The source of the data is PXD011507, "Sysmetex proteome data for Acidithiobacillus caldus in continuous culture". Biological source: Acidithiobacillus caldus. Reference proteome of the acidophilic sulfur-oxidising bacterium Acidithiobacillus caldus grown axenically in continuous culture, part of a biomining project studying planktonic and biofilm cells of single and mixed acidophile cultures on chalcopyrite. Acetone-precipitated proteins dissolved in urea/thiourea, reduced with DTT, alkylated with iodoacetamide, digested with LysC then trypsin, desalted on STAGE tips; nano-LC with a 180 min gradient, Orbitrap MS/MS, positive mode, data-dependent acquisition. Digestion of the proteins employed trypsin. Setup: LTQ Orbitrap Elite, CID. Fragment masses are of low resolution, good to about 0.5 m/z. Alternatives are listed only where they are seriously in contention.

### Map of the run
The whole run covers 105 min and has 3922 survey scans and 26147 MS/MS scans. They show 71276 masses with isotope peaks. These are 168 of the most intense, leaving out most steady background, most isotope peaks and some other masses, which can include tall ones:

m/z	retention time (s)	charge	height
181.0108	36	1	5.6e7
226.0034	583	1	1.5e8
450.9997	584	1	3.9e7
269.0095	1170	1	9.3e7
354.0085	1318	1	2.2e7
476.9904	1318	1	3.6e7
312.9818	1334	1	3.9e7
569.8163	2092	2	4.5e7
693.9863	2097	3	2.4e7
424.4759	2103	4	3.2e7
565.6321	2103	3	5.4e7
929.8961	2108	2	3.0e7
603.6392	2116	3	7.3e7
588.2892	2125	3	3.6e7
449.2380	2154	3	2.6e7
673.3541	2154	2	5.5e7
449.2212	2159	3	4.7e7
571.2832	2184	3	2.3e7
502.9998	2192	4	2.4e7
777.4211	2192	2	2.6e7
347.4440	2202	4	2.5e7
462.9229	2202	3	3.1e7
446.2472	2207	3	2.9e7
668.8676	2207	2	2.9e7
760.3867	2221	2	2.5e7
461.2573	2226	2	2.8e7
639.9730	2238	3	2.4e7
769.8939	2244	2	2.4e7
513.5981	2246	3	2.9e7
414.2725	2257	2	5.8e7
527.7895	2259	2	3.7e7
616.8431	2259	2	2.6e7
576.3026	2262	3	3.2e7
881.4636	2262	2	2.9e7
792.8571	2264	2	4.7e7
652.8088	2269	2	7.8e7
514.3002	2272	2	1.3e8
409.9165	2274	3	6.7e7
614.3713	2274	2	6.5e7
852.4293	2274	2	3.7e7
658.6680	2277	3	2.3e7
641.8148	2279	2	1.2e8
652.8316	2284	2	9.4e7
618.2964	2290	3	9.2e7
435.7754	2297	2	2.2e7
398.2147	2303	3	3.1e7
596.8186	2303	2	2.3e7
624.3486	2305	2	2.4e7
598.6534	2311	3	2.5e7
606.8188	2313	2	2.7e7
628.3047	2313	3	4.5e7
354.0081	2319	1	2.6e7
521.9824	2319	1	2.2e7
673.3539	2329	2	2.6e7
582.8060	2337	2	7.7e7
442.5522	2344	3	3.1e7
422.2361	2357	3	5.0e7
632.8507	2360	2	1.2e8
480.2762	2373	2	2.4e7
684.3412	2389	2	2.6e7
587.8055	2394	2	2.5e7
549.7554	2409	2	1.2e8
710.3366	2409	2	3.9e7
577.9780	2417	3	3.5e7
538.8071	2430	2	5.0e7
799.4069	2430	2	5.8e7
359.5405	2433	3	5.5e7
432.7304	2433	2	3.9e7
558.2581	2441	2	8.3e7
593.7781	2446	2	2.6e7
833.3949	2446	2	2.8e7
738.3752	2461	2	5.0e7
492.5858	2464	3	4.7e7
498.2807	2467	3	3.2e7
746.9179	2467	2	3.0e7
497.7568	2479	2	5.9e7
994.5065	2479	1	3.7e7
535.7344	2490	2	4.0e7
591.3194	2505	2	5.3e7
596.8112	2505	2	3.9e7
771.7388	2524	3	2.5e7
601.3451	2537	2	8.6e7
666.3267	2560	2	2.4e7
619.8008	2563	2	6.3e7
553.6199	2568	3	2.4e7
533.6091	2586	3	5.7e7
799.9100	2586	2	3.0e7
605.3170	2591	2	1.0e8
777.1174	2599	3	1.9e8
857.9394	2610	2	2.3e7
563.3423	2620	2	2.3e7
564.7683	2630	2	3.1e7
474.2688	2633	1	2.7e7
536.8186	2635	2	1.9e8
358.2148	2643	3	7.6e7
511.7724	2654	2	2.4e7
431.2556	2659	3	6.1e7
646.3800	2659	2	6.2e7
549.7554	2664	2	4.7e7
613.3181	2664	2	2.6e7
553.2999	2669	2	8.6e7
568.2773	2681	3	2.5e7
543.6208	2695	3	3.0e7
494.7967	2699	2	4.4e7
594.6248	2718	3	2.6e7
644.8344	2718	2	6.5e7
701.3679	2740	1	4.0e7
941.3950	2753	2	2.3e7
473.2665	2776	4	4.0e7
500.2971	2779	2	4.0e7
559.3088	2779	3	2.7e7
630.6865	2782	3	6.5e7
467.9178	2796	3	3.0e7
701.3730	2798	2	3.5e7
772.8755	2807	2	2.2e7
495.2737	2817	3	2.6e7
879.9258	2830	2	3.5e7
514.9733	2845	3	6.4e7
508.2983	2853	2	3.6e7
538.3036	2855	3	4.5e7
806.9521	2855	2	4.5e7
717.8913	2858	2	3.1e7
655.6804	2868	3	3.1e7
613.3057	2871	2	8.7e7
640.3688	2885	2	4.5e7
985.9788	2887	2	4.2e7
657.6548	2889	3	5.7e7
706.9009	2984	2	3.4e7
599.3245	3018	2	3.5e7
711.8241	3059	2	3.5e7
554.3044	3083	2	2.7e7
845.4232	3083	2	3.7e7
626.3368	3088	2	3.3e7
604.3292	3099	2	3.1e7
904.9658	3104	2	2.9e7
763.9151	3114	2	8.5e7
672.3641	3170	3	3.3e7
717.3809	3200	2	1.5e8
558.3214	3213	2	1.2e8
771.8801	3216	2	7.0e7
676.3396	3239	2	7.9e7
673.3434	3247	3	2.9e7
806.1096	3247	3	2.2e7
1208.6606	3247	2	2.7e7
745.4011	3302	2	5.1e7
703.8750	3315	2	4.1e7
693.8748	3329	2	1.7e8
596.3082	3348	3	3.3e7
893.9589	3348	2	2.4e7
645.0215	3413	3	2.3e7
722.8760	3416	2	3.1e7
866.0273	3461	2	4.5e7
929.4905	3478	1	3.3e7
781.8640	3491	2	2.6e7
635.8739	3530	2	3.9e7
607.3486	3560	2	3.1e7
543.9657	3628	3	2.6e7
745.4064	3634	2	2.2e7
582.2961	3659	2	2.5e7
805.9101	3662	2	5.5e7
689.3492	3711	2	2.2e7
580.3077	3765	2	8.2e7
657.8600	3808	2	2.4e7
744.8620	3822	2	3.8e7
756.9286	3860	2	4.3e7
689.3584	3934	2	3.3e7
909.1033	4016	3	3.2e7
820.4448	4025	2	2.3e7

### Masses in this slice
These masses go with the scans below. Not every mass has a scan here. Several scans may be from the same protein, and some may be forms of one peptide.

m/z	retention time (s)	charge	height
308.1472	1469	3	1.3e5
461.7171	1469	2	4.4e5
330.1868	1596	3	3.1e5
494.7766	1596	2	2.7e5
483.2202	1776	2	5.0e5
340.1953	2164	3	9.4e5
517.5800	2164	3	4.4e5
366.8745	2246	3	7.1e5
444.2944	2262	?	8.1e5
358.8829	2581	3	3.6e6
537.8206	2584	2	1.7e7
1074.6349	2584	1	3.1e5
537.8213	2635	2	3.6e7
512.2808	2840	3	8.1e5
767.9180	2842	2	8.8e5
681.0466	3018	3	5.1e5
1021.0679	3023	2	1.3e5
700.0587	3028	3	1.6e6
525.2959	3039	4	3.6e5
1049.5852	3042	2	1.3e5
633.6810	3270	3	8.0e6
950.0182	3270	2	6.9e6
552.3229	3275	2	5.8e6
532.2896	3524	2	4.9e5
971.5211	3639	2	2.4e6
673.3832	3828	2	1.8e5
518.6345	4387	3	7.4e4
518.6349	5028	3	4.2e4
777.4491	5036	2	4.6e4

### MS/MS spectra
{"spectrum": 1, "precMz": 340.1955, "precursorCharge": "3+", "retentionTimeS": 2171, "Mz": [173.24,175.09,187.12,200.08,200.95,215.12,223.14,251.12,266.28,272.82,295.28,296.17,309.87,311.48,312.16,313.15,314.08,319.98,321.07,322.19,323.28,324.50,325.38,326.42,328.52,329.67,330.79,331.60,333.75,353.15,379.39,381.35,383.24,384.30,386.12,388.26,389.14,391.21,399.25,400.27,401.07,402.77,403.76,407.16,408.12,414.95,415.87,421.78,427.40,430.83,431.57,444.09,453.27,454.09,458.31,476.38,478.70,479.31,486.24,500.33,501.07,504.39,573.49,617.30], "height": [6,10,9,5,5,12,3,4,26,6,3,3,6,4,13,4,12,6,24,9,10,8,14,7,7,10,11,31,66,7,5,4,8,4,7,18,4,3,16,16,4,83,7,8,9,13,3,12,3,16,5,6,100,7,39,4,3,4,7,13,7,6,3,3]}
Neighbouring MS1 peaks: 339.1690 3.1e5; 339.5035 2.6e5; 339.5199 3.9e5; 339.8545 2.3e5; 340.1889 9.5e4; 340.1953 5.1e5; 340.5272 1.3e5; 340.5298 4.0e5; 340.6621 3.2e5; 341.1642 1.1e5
Fragment matches:
  187.12 a2
  215.12 b2
  314.08 b3
  402.77 y6 2+
  453.27 y7 2+
Best candidate: ITVTWRDK
Probability correct: 0.65

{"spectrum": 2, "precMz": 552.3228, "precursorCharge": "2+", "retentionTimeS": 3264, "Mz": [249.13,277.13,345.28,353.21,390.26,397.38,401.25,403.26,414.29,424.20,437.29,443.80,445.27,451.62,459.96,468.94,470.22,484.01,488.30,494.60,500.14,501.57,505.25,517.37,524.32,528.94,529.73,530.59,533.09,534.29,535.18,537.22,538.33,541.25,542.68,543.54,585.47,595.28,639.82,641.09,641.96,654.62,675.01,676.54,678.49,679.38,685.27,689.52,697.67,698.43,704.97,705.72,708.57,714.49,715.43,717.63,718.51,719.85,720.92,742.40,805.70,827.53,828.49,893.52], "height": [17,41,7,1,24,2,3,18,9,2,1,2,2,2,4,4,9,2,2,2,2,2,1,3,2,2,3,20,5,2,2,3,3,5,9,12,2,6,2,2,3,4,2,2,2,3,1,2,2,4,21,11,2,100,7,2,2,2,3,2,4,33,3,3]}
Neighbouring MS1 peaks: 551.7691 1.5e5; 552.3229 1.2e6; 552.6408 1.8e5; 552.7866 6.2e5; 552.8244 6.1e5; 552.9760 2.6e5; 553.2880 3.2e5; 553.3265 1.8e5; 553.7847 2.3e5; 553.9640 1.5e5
Fragment matches: none
Best candidate: no confident match

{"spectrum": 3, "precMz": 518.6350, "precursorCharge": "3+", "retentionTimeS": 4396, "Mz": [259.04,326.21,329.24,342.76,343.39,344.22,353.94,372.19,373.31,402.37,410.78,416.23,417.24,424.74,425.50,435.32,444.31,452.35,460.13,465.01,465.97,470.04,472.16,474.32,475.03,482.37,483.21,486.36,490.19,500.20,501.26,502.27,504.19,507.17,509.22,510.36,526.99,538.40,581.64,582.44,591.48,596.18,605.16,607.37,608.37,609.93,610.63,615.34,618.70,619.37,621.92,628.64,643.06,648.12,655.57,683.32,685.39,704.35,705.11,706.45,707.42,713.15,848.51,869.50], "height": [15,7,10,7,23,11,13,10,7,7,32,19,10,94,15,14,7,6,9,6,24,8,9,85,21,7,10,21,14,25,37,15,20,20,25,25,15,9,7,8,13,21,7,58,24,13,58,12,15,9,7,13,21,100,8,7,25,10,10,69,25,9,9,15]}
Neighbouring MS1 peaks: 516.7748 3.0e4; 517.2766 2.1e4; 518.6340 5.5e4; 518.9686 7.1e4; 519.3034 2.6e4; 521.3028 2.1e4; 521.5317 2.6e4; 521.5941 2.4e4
Fragment matches:
  343.39 b6 2+
  353.94 y6 2+
  424.74 b7 2+
  435.32 y7 2+
  444.31 y4
  474.32 b8 2+
  538.40 b5
  582.44 b10-H2O 2+
  591.48 b10 2+
  607.37 y5
  608.37 y5 isotope
  643.06 y11 2+
  648.12 b11 2+
  685.39 b6
  704.35 b12 2+
  706.45 y6
  707.42 y6 isotope
  848.51 b7
  869.50 y7
Best candidate: LRPGNFYVYALLK
Probability correct: 0.99

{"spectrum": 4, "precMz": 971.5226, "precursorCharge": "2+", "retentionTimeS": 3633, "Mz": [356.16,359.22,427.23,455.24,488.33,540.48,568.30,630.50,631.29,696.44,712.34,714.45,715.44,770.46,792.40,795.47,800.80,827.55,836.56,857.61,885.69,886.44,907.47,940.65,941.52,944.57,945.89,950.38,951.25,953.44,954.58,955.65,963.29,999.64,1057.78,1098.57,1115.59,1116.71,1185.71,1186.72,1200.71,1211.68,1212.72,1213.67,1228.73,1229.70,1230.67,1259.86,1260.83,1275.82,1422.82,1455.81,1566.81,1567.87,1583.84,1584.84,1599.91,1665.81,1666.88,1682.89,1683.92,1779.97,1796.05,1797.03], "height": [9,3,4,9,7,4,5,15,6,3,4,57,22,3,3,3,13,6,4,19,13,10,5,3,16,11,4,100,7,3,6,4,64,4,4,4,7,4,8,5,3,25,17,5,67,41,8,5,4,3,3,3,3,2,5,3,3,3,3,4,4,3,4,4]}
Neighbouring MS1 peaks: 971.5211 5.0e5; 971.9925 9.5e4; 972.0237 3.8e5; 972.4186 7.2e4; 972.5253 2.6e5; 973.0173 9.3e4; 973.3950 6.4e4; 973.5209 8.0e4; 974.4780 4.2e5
Fragment matches:
  359.22 y3
  488.33 y4
  568.30 b5
  630.50 y10 2+
  696.44 y6-H2O
  714.45 y6
  715.44 y6 isotope
  800.80 y13 2+
  827.55 y7
  885.69 y15 2+
  940.65 y8
  1098.57 b9-NH3
  1115.59 b9
  1116.71 b9 isotope
  1200.71 a10
  1211.68 b10-NH3
  1212.72 b10-NH3 isotope
  1228.73 b10
  1229.70 b10 isotope
  1259.86 y10
  1260.83 y10 isotope
  1566.81 b13-NH3
  1567.87 b13-NH3 isotope
  1583.84 b13
  1584.84 b13 isotope
  1599.91 y13
  1665.81 b14-NH3
  1666.88 b14-NH3 isotope
  1682.89 b14
  1683.92 b14 isotope
  1796.05 b15
  1797.03 b15 isotope
Best candidate: (carb)-EVAPQDRYLIPEEVLK
Probability correct: 0.65

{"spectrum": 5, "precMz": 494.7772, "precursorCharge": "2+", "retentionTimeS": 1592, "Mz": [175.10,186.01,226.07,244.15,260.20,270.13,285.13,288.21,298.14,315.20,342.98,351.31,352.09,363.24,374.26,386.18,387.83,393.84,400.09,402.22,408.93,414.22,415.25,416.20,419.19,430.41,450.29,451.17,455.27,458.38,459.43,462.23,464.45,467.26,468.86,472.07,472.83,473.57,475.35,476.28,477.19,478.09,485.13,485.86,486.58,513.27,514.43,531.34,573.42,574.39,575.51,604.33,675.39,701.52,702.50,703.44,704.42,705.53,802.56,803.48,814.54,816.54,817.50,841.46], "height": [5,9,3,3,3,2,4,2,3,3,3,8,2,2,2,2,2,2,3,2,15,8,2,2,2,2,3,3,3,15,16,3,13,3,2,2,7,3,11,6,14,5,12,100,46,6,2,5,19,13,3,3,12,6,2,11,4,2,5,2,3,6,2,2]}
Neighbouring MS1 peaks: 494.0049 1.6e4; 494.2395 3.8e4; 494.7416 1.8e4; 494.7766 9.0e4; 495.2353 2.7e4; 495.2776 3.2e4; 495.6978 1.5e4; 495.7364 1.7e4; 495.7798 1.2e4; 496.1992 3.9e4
Fragment matches:
  175.10 y1
  260.20 a3
  408.93 y7 2+
  458.38 y4
  459.43 y8 2+
  485.86 prec-H2O 2+
  513.27 b5-H2O
  514.43 b5-H2O isotope
  531.34 b5
  573.42 y5
  814.54 b8
  816.54 y7
  817.50 y7 isotope
Best candidate: ATDKDGLLR
Probability correct: 0.99

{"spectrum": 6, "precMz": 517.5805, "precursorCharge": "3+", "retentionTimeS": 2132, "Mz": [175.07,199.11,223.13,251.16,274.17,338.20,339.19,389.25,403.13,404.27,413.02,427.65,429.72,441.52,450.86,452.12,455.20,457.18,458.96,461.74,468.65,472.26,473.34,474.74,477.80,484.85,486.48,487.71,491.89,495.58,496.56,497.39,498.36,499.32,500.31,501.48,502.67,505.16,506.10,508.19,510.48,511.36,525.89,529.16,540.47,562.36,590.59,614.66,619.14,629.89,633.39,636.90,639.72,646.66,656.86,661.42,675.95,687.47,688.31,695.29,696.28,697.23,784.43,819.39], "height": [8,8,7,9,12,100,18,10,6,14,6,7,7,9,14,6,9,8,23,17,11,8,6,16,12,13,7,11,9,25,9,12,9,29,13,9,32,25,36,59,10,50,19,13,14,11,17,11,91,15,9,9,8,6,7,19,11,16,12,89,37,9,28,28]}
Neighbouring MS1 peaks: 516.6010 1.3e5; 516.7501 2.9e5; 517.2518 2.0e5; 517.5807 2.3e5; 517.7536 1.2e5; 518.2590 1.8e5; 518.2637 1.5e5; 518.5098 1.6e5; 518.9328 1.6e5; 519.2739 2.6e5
Fragment matches:
  175.07 y1
  404.27 y6 2+
  413.02 y9 3+
  450.86 b7 2+
  461.74 y7 2+
  508.19 b8 2+
  525.89 y8 2+
  619.14 y9 2+
  675.95 y10 2+
Best candidate: EANWKDRDVMMR
Probability correct: 0.95

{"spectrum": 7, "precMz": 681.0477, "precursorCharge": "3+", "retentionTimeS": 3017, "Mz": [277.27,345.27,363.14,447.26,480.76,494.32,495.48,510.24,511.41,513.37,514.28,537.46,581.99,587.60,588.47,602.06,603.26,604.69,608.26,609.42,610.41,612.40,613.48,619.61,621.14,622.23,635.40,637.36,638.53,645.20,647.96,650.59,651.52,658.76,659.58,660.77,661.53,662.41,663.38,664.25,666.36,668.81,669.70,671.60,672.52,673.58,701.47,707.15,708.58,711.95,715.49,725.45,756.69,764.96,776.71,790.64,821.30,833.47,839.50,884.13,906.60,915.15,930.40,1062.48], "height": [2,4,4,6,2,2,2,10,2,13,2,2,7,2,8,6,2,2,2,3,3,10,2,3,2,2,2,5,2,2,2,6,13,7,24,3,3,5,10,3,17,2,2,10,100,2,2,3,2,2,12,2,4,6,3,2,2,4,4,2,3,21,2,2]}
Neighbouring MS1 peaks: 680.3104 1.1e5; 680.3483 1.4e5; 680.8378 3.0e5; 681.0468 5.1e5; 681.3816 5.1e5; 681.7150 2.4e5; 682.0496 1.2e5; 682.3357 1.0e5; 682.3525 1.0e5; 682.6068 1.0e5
Fragment matches:
  513.37 y4
  514.28 y4 isotope
  612.40 y5
  613.48 y5 isotope
  647.96 y11 2+
  711.95 y12 2+
  715.49 b12 2+
  725.45 y6
  764.96 b13 2+
  833.47 y14 2+
  839.50 y7
  915.15 y15 2+
Best candidate: IVYNEQGRIENIVPLQR
Probability correct: 0.99

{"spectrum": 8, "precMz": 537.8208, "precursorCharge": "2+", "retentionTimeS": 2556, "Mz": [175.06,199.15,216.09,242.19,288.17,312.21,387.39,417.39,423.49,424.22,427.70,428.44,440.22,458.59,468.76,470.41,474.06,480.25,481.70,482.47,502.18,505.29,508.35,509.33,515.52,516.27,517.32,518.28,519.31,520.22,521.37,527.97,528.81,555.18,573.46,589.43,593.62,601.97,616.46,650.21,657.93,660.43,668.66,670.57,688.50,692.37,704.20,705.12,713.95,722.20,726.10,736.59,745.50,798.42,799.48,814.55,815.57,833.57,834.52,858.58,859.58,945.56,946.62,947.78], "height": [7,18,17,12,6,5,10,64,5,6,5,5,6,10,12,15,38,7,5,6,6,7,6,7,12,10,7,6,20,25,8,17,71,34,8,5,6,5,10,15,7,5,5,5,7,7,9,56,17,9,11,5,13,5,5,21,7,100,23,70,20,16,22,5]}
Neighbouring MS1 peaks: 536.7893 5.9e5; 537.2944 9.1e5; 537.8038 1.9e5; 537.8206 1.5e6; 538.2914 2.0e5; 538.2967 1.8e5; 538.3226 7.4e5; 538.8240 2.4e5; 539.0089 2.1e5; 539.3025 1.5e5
Fragment matches:
  175.06 y1
  242.19 b2
  288.17 y2
  387.39 y3
  417.39 y7 2+
  474.06 y8 2+
  528.81 prec-H2O 2+
  660.43 a6
  670.57 b6-H2O
  688.50 b6
  736.59 y6
  833.57 y7
  834.52 y7 isotope
  946.62 y8
  947.78 y8 isotope
Best candidate: KLPYADVLR
Probability correct: 0.99

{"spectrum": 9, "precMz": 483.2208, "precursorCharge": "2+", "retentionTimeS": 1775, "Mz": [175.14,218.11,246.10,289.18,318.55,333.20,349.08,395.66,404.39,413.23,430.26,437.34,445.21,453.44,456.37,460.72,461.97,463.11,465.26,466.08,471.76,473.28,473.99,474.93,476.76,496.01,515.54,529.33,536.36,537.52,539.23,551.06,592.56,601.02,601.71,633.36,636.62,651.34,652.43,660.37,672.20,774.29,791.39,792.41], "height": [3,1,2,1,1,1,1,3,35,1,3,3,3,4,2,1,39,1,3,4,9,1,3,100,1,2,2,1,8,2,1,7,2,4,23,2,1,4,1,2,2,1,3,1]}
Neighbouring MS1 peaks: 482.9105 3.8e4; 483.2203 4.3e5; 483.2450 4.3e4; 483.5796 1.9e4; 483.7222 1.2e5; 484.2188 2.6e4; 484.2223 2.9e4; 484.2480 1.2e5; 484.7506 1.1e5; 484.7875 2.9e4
Fragment matches:
  175.14 y1
  404.39 y6 2+
  430.26 b3
  437.34 y3
  536.36 y4
  537.52 y4 isotope
  651.34 y5
  652.43 y5 isotope
  791.39 b6
  792.41 b6 isotope
Best candidate: (carb)-DRDVMMR
Probability correct: 0.75

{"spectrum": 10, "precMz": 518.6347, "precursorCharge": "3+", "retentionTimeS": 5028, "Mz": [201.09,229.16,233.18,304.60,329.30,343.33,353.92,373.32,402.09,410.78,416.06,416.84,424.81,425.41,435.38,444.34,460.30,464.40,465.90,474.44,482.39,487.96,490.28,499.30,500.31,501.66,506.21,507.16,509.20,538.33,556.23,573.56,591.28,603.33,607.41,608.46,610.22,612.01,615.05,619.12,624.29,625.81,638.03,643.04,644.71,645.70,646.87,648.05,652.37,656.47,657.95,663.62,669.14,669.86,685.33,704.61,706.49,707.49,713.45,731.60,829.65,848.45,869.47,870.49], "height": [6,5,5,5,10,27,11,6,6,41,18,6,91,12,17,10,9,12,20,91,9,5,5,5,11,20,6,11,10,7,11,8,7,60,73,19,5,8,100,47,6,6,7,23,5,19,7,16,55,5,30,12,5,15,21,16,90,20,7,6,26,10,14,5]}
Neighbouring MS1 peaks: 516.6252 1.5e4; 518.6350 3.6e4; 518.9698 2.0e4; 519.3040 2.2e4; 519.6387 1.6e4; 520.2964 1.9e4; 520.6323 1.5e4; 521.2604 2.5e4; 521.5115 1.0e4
The same precursor as scan 3, but 11 min later. Recurring here: that scan's b12 2+, y4, y5, y6, y6 2+, y7, y7 2+ and y11 2+.
Fragment matches:
  343.33 b6 2+
  353.92 y6 2+
  373.32 y3
  424.81 b7 2+
  435.38 y7 2+
  444.34 y4
  474.44 b8 2+
  509.20 y8 2+
  538.33 b5
  556.23 b9 2+
  591.28 b10 2+
  607.41 y5
  608.46 y5 isotope
  643.04 y11 2+
  648.05 b11 2+
  685.33 b6
  704.61 b12 2+
  706.49 y6
  707.49 y6 isotope
  848.45 b7
  869.47 y7
  870.49 y7 isotope
Best candidate: LRPGNFYVYALLK
Probability correct: 0.99

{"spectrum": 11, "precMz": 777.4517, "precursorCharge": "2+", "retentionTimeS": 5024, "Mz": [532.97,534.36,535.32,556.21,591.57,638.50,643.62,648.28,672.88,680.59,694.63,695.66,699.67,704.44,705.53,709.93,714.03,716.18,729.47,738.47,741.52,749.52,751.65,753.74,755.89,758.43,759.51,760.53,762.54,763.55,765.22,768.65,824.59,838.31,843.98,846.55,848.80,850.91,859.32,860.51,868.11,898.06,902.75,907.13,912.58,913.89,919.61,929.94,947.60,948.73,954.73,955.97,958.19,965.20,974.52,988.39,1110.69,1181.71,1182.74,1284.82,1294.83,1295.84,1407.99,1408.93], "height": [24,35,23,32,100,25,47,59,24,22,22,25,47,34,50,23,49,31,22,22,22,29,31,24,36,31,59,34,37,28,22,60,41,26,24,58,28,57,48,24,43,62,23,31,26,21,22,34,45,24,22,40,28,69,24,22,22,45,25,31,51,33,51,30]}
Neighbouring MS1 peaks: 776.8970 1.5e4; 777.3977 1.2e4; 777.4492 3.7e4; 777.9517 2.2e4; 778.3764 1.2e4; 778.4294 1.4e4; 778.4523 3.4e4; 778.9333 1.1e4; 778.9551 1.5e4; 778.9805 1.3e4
Fragment matches:
  768.65 prec-H2O 2+
  919.61 a8
  947.60 b8
  948.73 b8 isotope
  1110.69 b9
  1181.71 b10
  1182.74 b10 isotope
  1284.82 y11
  1294.83 b11
  1295.84 b11 isotope
  1407.99 b12
  1408.93 b12 isotope
Best candidate: LRPGNFYVYALLK
Probability correct: 0.90

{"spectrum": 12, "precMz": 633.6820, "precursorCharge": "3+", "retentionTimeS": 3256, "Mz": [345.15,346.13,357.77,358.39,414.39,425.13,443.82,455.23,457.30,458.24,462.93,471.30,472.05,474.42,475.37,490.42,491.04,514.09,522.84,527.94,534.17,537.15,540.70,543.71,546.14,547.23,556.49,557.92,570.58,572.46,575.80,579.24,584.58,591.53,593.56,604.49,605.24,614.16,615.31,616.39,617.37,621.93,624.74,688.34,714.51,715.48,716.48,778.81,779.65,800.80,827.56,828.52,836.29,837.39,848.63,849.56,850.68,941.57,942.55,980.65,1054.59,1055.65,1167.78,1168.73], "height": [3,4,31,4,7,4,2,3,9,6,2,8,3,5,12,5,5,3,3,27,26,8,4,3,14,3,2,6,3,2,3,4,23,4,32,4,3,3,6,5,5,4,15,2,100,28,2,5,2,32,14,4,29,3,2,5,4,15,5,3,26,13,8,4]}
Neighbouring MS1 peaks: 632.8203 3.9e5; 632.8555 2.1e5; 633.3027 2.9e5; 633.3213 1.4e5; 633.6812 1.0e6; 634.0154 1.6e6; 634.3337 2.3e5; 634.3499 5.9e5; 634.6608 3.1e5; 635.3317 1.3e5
Fragment matches:
  357.77 y6 2+
  527.94 b9-H2O 2+
  534.17 y13 3+
  584.58 b10-H2O 2+
  593.56 b10 2+
  714.51 y6
  715.48 y6 isotope
  800.80 y13 2+
  827.56 y7
  828.52 y7 isotope
  836.29 y14 2+
  941.57 b8-H2O
  942.55 b8-H2O isotope
  1054.59 b9-H2O
  1055.65 b9-H2O isotope
Best candidate: EVAPQDRYLIPEEVLK
Probability correct: 0.90

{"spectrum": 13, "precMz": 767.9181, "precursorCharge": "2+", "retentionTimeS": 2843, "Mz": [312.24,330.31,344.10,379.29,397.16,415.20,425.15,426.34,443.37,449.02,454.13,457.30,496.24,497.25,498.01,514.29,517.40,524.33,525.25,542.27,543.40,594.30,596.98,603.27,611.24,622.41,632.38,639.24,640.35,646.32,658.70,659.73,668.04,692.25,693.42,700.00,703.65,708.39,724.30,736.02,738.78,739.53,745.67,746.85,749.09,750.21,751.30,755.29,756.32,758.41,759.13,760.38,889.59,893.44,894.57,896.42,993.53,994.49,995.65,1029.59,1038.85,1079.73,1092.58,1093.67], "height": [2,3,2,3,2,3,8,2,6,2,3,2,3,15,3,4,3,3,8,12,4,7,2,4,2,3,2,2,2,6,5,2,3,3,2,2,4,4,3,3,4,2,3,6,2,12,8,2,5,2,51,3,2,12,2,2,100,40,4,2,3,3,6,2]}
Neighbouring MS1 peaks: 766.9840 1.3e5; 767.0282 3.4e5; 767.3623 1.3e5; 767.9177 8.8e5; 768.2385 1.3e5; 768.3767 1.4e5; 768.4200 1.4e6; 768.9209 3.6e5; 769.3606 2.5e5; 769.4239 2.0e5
Fragment matches:
  415.20 a4
  425.15 b4-H2O
  426.34 b4-H2O isotope
  497.25 y8 2+
  514.29 a5
  517.40 y4
  524.33 b5-H2O
  525.25 b5-NH3
  542.27 b5
  543.40 b5 isotope
  639.24 b6
  646.32 y5
  758.41 b7-H2O
  759.13 prec-H2O 2+
  889.59 b8
  896.42 y7
  993.53 y8
  994.49 y8 isotope
  1092.58 y9
  1093.67 y9 isotope
Best candidate: EAELVPHLETLQR
Probability correct: 0.99

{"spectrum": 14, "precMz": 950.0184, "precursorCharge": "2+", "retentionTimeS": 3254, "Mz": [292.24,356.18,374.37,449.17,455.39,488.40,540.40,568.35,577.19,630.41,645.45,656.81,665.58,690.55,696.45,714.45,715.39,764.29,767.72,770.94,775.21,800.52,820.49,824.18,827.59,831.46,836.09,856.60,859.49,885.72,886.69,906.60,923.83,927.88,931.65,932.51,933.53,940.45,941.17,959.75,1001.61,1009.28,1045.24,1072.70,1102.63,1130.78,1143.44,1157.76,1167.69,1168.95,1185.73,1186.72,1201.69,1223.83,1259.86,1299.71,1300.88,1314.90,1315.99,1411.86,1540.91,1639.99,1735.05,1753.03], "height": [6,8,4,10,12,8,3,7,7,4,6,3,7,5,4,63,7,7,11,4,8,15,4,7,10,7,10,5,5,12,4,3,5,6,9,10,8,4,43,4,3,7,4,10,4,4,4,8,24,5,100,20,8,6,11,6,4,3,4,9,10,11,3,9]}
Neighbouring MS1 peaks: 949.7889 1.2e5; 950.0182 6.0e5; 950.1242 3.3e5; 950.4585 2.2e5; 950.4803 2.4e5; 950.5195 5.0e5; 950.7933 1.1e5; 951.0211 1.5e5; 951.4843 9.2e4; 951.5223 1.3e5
The same neutral mass as scan 12, in a different charge state and at about the same time. Recurring here: scan 12's y6, y7, y13 2+ and y14 2+.
Fragment matches:
  488.40 y4
  630.41 y10 2+
  696.45 y6-H2O
  714.45 y6
  715.39 y6 isotope
  800.52 y13 2+
  820.49 b14 2+
  827.59 y7
  836.09 y14 2+
  885.72 y15 2+
  931.65 a8
  941.17 prec-H2O 2+
  1072.70 b9
  1157.76 a10
  1167.69 b10-H2O
  1185.73 b10
  1186.72 b10 isotope
  1259.86 y10
  1411.86 b12
  1540.91 b13
  1639.99 b14
  1735.05 b15-H2O
  1753.03 b15
Best candidate: EVAPQDRYLIPEEVLK
Probability correct: 0.99

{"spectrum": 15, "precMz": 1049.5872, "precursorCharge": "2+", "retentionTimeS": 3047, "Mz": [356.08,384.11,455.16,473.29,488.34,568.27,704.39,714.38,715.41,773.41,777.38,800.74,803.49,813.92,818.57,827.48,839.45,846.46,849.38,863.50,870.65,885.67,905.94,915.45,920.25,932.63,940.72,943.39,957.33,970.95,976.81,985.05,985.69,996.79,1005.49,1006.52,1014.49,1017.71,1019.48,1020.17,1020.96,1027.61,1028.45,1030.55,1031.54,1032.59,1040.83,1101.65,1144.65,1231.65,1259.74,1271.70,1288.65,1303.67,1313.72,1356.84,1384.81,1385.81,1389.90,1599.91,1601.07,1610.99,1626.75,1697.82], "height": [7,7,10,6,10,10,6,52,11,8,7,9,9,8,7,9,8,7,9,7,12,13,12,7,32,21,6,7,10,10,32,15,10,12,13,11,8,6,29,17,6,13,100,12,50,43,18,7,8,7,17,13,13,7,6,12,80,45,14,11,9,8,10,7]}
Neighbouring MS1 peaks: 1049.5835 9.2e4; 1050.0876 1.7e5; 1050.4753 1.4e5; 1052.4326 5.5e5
Relative to scan 12, the neutral mass is about 199.14 Da heavier. The peaks in common include scan 12's y6, y7 and y13 2+.
Fragment matches:
  488.34 y4
  568.27 a6
  714.38 y6
  715.41 y6 isotope
  800.74 y13 2+
  827.48 y7
  839.45 b8
  870.65 b15 2+
  885.67 y15 2+
  920.25 b16 2+
  940.72 y8
  976.81 b17 2+
  1014.49 y17 2+
  1040.83 prec-H2O 2+
  1259.74 y10
  1271.70 b11
  1356.84 y11-H2O or a12
  1384.81 b12
  1385.81 b12 isotope
  1599.91 y13
  1601.07 y13 isotope
  1610.99 b14
Best candidate: AKEVAPQDRYLIPEEVLK
Probability correct: 0.99

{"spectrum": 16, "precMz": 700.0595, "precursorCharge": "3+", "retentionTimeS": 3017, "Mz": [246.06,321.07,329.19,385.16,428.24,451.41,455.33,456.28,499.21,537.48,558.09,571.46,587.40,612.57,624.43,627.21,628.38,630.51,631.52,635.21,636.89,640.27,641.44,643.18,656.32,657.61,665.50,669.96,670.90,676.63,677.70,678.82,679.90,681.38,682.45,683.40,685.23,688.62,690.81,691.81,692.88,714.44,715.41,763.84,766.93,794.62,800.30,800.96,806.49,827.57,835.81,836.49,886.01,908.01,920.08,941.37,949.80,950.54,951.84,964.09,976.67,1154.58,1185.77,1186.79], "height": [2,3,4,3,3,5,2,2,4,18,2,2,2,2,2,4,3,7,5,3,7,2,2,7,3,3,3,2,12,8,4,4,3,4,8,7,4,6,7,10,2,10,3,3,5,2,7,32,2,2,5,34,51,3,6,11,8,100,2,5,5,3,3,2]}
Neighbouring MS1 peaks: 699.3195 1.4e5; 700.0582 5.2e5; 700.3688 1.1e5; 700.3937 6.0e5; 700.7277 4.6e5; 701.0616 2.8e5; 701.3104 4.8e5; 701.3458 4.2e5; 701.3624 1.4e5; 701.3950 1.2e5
The same neutral mass as scan 15, at another charge. Recurring here: that scan's b16 2+, b17 2+, y6 and y7.
Fragment matches:
  329.19 b3
  428.24 b4
  499.21 b5
  630.51 y10 2+
  676.63 y17 3+
  714.44 y6
  715.41 y6 isotope
  827.57 y7
  920.08 b16 2+
  941.37 y16-H2O 2+ or y16-NH3 2+
  976.67 b17 2+
Best candidate: AKEVAPQDRYLIPEEVLK
Probability correct: 0.90

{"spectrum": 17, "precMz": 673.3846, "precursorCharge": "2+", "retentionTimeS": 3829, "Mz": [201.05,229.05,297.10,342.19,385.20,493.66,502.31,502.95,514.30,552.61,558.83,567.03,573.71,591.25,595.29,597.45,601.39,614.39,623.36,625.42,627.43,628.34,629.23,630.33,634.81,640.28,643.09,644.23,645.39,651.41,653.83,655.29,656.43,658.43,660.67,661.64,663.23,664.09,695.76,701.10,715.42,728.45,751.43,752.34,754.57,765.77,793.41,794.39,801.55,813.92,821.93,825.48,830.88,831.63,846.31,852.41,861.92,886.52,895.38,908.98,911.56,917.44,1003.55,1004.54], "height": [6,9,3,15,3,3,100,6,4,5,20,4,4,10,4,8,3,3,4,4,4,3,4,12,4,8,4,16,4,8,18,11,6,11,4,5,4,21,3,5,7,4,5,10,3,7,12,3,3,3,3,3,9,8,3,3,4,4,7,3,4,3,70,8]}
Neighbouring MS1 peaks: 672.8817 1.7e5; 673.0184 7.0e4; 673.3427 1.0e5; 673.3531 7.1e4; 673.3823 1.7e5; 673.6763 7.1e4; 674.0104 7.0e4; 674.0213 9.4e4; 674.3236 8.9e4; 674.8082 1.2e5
Fragment matches:
  201.05 a2
  229.05 b2
  342.19 b3
  502.31 y9 2+
  558.83 y10 2+
  630.33 y6
  664.09 prec-H2O 2+
  715.42 b6
  793.41 y7
  794.39 y7 isotope
  1003.55 y9
  1004.54 y9 isotope
Best candidate: DLLPIYGGEVLR selected as M+1
Probability correct: 0.75

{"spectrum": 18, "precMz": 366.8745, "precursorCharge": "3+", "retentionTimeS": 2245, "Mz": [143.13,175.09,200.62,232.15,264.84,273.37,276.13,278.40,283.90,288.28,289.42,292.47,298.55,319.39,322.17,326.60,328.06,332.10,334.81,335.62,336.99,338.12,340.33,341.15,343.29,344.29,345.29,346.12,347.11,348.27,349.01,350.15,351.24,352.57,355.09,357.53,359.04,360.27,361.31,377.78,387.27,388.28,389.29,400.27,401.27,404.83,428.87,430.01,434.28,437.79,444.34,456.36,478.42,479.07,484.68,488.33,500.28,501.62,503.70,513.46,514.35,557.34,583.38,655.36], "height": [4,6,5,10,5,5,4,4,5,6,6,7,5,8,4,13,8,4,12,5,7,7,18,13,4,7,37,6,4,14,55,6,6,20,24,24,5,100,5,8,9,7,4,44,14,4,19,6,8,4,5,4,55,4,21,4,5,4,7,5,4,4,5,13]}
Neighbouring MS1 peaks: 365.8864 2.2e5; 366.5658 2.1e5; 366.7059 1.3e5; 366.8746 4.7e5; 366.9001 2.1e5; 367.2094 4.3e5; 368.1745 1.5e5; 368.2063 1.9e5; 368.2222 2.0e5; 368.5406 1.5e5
Fragment matches:
  175.09 y1
  232.15 y2
  319.39 b6-H2O 2+
  345.29 y3
  434.28 b8 2+
  444.34 y4
  655.36 b6
Best candidate: VFHGDVVLGR
Probability correct: 0.70

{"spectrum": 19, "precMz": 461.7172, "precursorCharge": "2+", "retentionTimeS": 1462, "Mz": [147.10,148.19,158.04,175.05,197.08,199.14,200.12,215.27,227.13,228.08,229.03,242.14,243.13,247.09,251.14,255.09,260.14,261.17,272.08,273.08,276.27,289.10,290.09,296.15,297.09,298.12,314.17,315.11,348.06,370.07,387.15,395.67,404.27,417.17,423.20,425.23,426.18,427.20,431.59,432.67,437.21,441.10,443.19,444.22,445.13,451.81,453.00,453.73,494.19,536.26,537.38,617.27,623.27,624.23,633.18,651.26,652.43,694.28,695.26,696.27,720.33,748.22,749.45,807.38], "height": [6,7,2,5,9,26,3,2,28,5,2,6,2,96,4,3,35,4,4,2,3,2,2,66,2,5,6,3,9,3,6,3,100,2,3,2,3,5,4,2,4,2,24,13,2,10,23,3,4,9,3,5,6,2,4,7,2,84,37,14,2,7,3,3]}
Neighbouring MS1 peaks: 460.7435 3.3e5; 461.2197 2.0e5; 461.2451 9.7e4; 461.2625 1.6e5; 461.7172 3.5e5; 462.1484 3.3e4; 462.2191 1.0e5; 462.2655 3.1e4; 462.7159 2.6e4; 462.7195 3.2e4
Fragment matches:
  158.04 y1-NH3
  175.05 y1
  255.09 b2-NH3
  272.08 b2
  289.10 y2-NH3
  370.07 b3-NH3
  387.15 b3
  404.27 y6 2+
  437.21 y3
  453.00 prec-H2O 2+
  536.26 y4
  537.38 y4 isotope
  617.27 b5
  633.18 y5-H2O
  651.26 y5
  652.43 y5 isotope
  720.33 a6
  748.22 b6
  807.38 y6
Best candidate: DRDVMMR
Probability correct: 0.99

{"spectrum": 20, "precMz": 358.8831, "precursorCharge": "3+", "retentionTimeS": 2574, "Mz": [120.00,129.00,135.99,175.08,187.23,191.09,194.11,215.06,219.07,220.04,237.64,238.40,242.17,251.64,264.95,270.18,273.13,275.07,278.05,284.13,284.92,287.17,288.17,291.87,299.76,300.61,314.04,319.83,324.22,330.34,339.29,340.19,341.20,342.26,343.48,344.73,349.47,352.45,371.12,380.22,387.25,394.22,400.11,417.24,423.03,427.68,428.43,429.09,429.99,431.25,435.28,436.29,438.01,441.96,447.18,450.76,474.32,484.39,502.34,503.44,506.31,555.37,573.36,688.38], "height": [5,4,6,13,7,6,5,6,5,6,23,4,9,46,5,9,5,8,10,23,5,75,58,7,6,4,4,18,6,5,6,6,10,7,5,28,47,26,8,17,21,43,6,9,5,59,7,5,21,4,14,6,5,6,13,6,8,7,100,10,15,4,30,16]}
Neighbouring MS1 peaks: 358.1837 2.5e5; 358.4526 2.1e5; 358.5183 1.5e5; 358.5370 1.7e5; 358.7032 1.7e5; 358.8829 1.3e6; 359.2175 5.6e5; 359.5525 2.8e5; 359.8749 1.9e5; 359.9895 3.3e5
The same neutral mass as scan 8, in a different charge state and at about the same time. The peaks in common include scan 8's b2, b6, y1, y2, y3 and y7 2+.
Fragment matches:
  135.99 Y immonium
  175.08 y1
  242.17 b2
  251.64 y4 2+ or b4 2+
  270.18 y2-H2O
  287.17 y5 2+ or b5 2+
  288.17 y2
  339.29 b3
  344.73 b6 2+
  387.25 y3
  394.22 b7 2+
  417.24 y7 2+
  450.76 b8 2+
  502.34 y4 or b4
  573.36 y5 or b5
  688.38 b6
Best candidate: KLPYADVLR
Probability correct: 0.99

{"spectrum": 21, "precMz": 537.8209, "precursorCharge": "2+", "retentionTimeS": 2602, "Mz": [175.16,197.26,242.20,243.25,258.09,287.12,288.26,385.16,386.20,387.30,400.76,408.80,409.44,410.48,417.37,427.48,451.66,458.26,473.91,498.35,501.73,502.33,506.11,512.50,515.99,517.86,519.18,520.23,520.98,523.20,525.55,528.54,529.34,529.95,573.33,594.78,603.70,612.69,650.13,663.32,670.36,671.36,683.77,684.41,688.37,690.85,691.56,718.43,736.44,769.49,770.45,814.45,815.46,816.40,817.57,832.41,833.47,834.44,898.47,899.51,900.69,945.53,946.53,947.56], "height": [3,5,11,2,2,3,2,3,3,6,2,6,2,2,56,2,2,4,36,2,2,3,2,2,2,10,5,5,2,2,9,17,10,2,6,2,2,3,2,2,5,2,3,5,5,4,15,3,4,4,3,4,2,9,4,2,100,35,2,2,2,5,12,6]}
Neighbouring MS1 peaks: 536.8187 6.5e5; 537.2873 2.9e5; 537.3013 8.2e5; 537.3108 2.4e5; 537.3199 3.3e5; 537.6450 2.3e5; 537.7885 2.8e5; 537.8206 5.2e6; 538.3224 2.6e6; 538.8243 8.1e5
The same precursor as scan 8. The peaks in common include scan 8's b6, y1, y3, y6, y7, y7 2+, y8 and y8 2+.
Fragment matches:
  175.16 y1
  242.20 b2
  387.30 y3
  417.37 y7 2+
  473.91 y8 2+
  528.54 prec-H2O 2+
  670.36 b6-H2O
  688.37 b6
  718.43 y6-H2O
  736.44 y6
  769.49 b7-H2O
  816.40 y7-NH3
  817.57 y7-NH3 isotope
  833.47 y7
  834.44 y7 isotope
  946.53 y8
  947.56 y8 isotope
Best candidate: KLPYADVLR
Probability correct: 0.99

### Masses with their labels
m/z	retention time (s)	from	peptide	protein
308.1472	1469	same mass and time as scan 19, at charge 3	DRDVMMR	Uncharacterized protein (A0A1E7YQX4)
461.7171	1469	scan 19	DRDVMMR	Uncharacterized protein (A0A1E7YQX4)
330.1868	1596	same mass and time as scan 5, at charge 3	ATDKDGLLR	Uncharacterized protein (A0A1E7YQX4)
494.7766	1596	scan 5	ATDKDGLLR	Uncharacterized protein (A0A1E7YQX4)
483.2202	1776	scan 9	(carb)-DRDVMMR (uncertain)	Uncharacterized protein (A0A1E7YQX4), if the peptide is right
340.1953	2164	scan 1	ITVTWRDK (uncertain)	Uncharacterized protein (A0A1E7YQX4), if the peptide is right
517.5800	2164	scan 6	EANWKDRDVMMR	Uncharacterized protein (A0A1E7YQX4)
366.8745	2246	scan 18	VFHGDVVLGR (uncertain)	rnr, if the peptide is right
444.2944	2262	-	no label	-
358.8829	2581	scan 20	KLPYADVLR	Uncharacterized protein (A0A1E7YQX4)
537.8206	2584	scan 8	KLPYADVLR	Uncharacterized protein (A0A1E7YQX4)
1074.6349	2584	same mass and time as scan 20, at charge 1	KLPYADVLR	Uncharacterized protein (A0A1E7YQX4)
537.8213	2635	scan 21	KLPYADVLR	Uncharacterized protein (A0A1E7YQX4)
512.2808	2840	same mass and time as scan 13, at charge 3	EAELVPHLETLQR	rnr
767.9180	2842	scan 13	EAELVPHLETLQR	rnr
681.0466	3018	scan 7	IVYNEQGRIENIVPLQR	rnr
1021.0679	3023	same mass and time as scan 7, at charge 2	IVYNEQGRIENIVPLQR	rnr
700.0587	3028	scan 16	AKEVAPQDRYLIPEEVLK	Uncharacterized protein (A0A1E7YQX4)
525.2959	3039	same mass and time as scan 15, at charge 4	AKEVAPQDRYLIPEEVLK	Uncharacterized protein (A0A1E7YQX4)
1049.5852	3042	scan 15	AKEVAPQDRYLIPEEVLK	Uncharacterized protein (A0A1E7YQX4)
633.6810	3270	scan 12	EVAPQDRYLIPEEVLK	Uncharacterized protein (A0A1E7YQX4)
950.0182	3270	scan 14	EVAPQDRYLIPEEVLK	Uncharacterized protein (A0A1E7YQX4)
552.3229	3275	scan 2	no label	-
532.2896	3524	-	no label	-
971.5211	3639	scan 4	(carb)-EVAPQDRYLIPEEVLK (uncertain)	Uncharacterized protein (A0A1E7YQX4), if the peptide is right
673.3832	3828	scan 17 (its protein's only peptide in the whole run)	DLLPIYGGEVLR selected as M+1 (uncertain)	cysS, if the peptide is right (rests on one peptide)
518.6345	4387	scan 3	LRPGNFYVYALLK	Uncharacterized protein (A0A1E7YQX4)
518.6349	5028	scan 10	LRPGNFYVYALLK	Uncharacterized protein (A0A1E7YQX4)
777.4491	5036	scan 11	LRPGNFYVYALLK	Uncharacterized protein (A0A1E7YQX4)

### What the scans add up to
- Scans 3, 5, 6, 8, 10, 11, 12, 14, 15, 16, 19, 20 and 21: 7 peptides of Uncharacterized protein (BAE27_00950, A0A1E7YQX4). These scans cover residues 23-35, 42-59 and 63-92 of its 101 residues. Scans 1, 4 and 9 may belong here too.
- Scans 7 and 13: 2 peptides of Ribonuclease R (rnr, A0A1E7YRK5). These scans cover residues 409-421 and 445-461 of its 742 residues. Scan 18 may belong here too.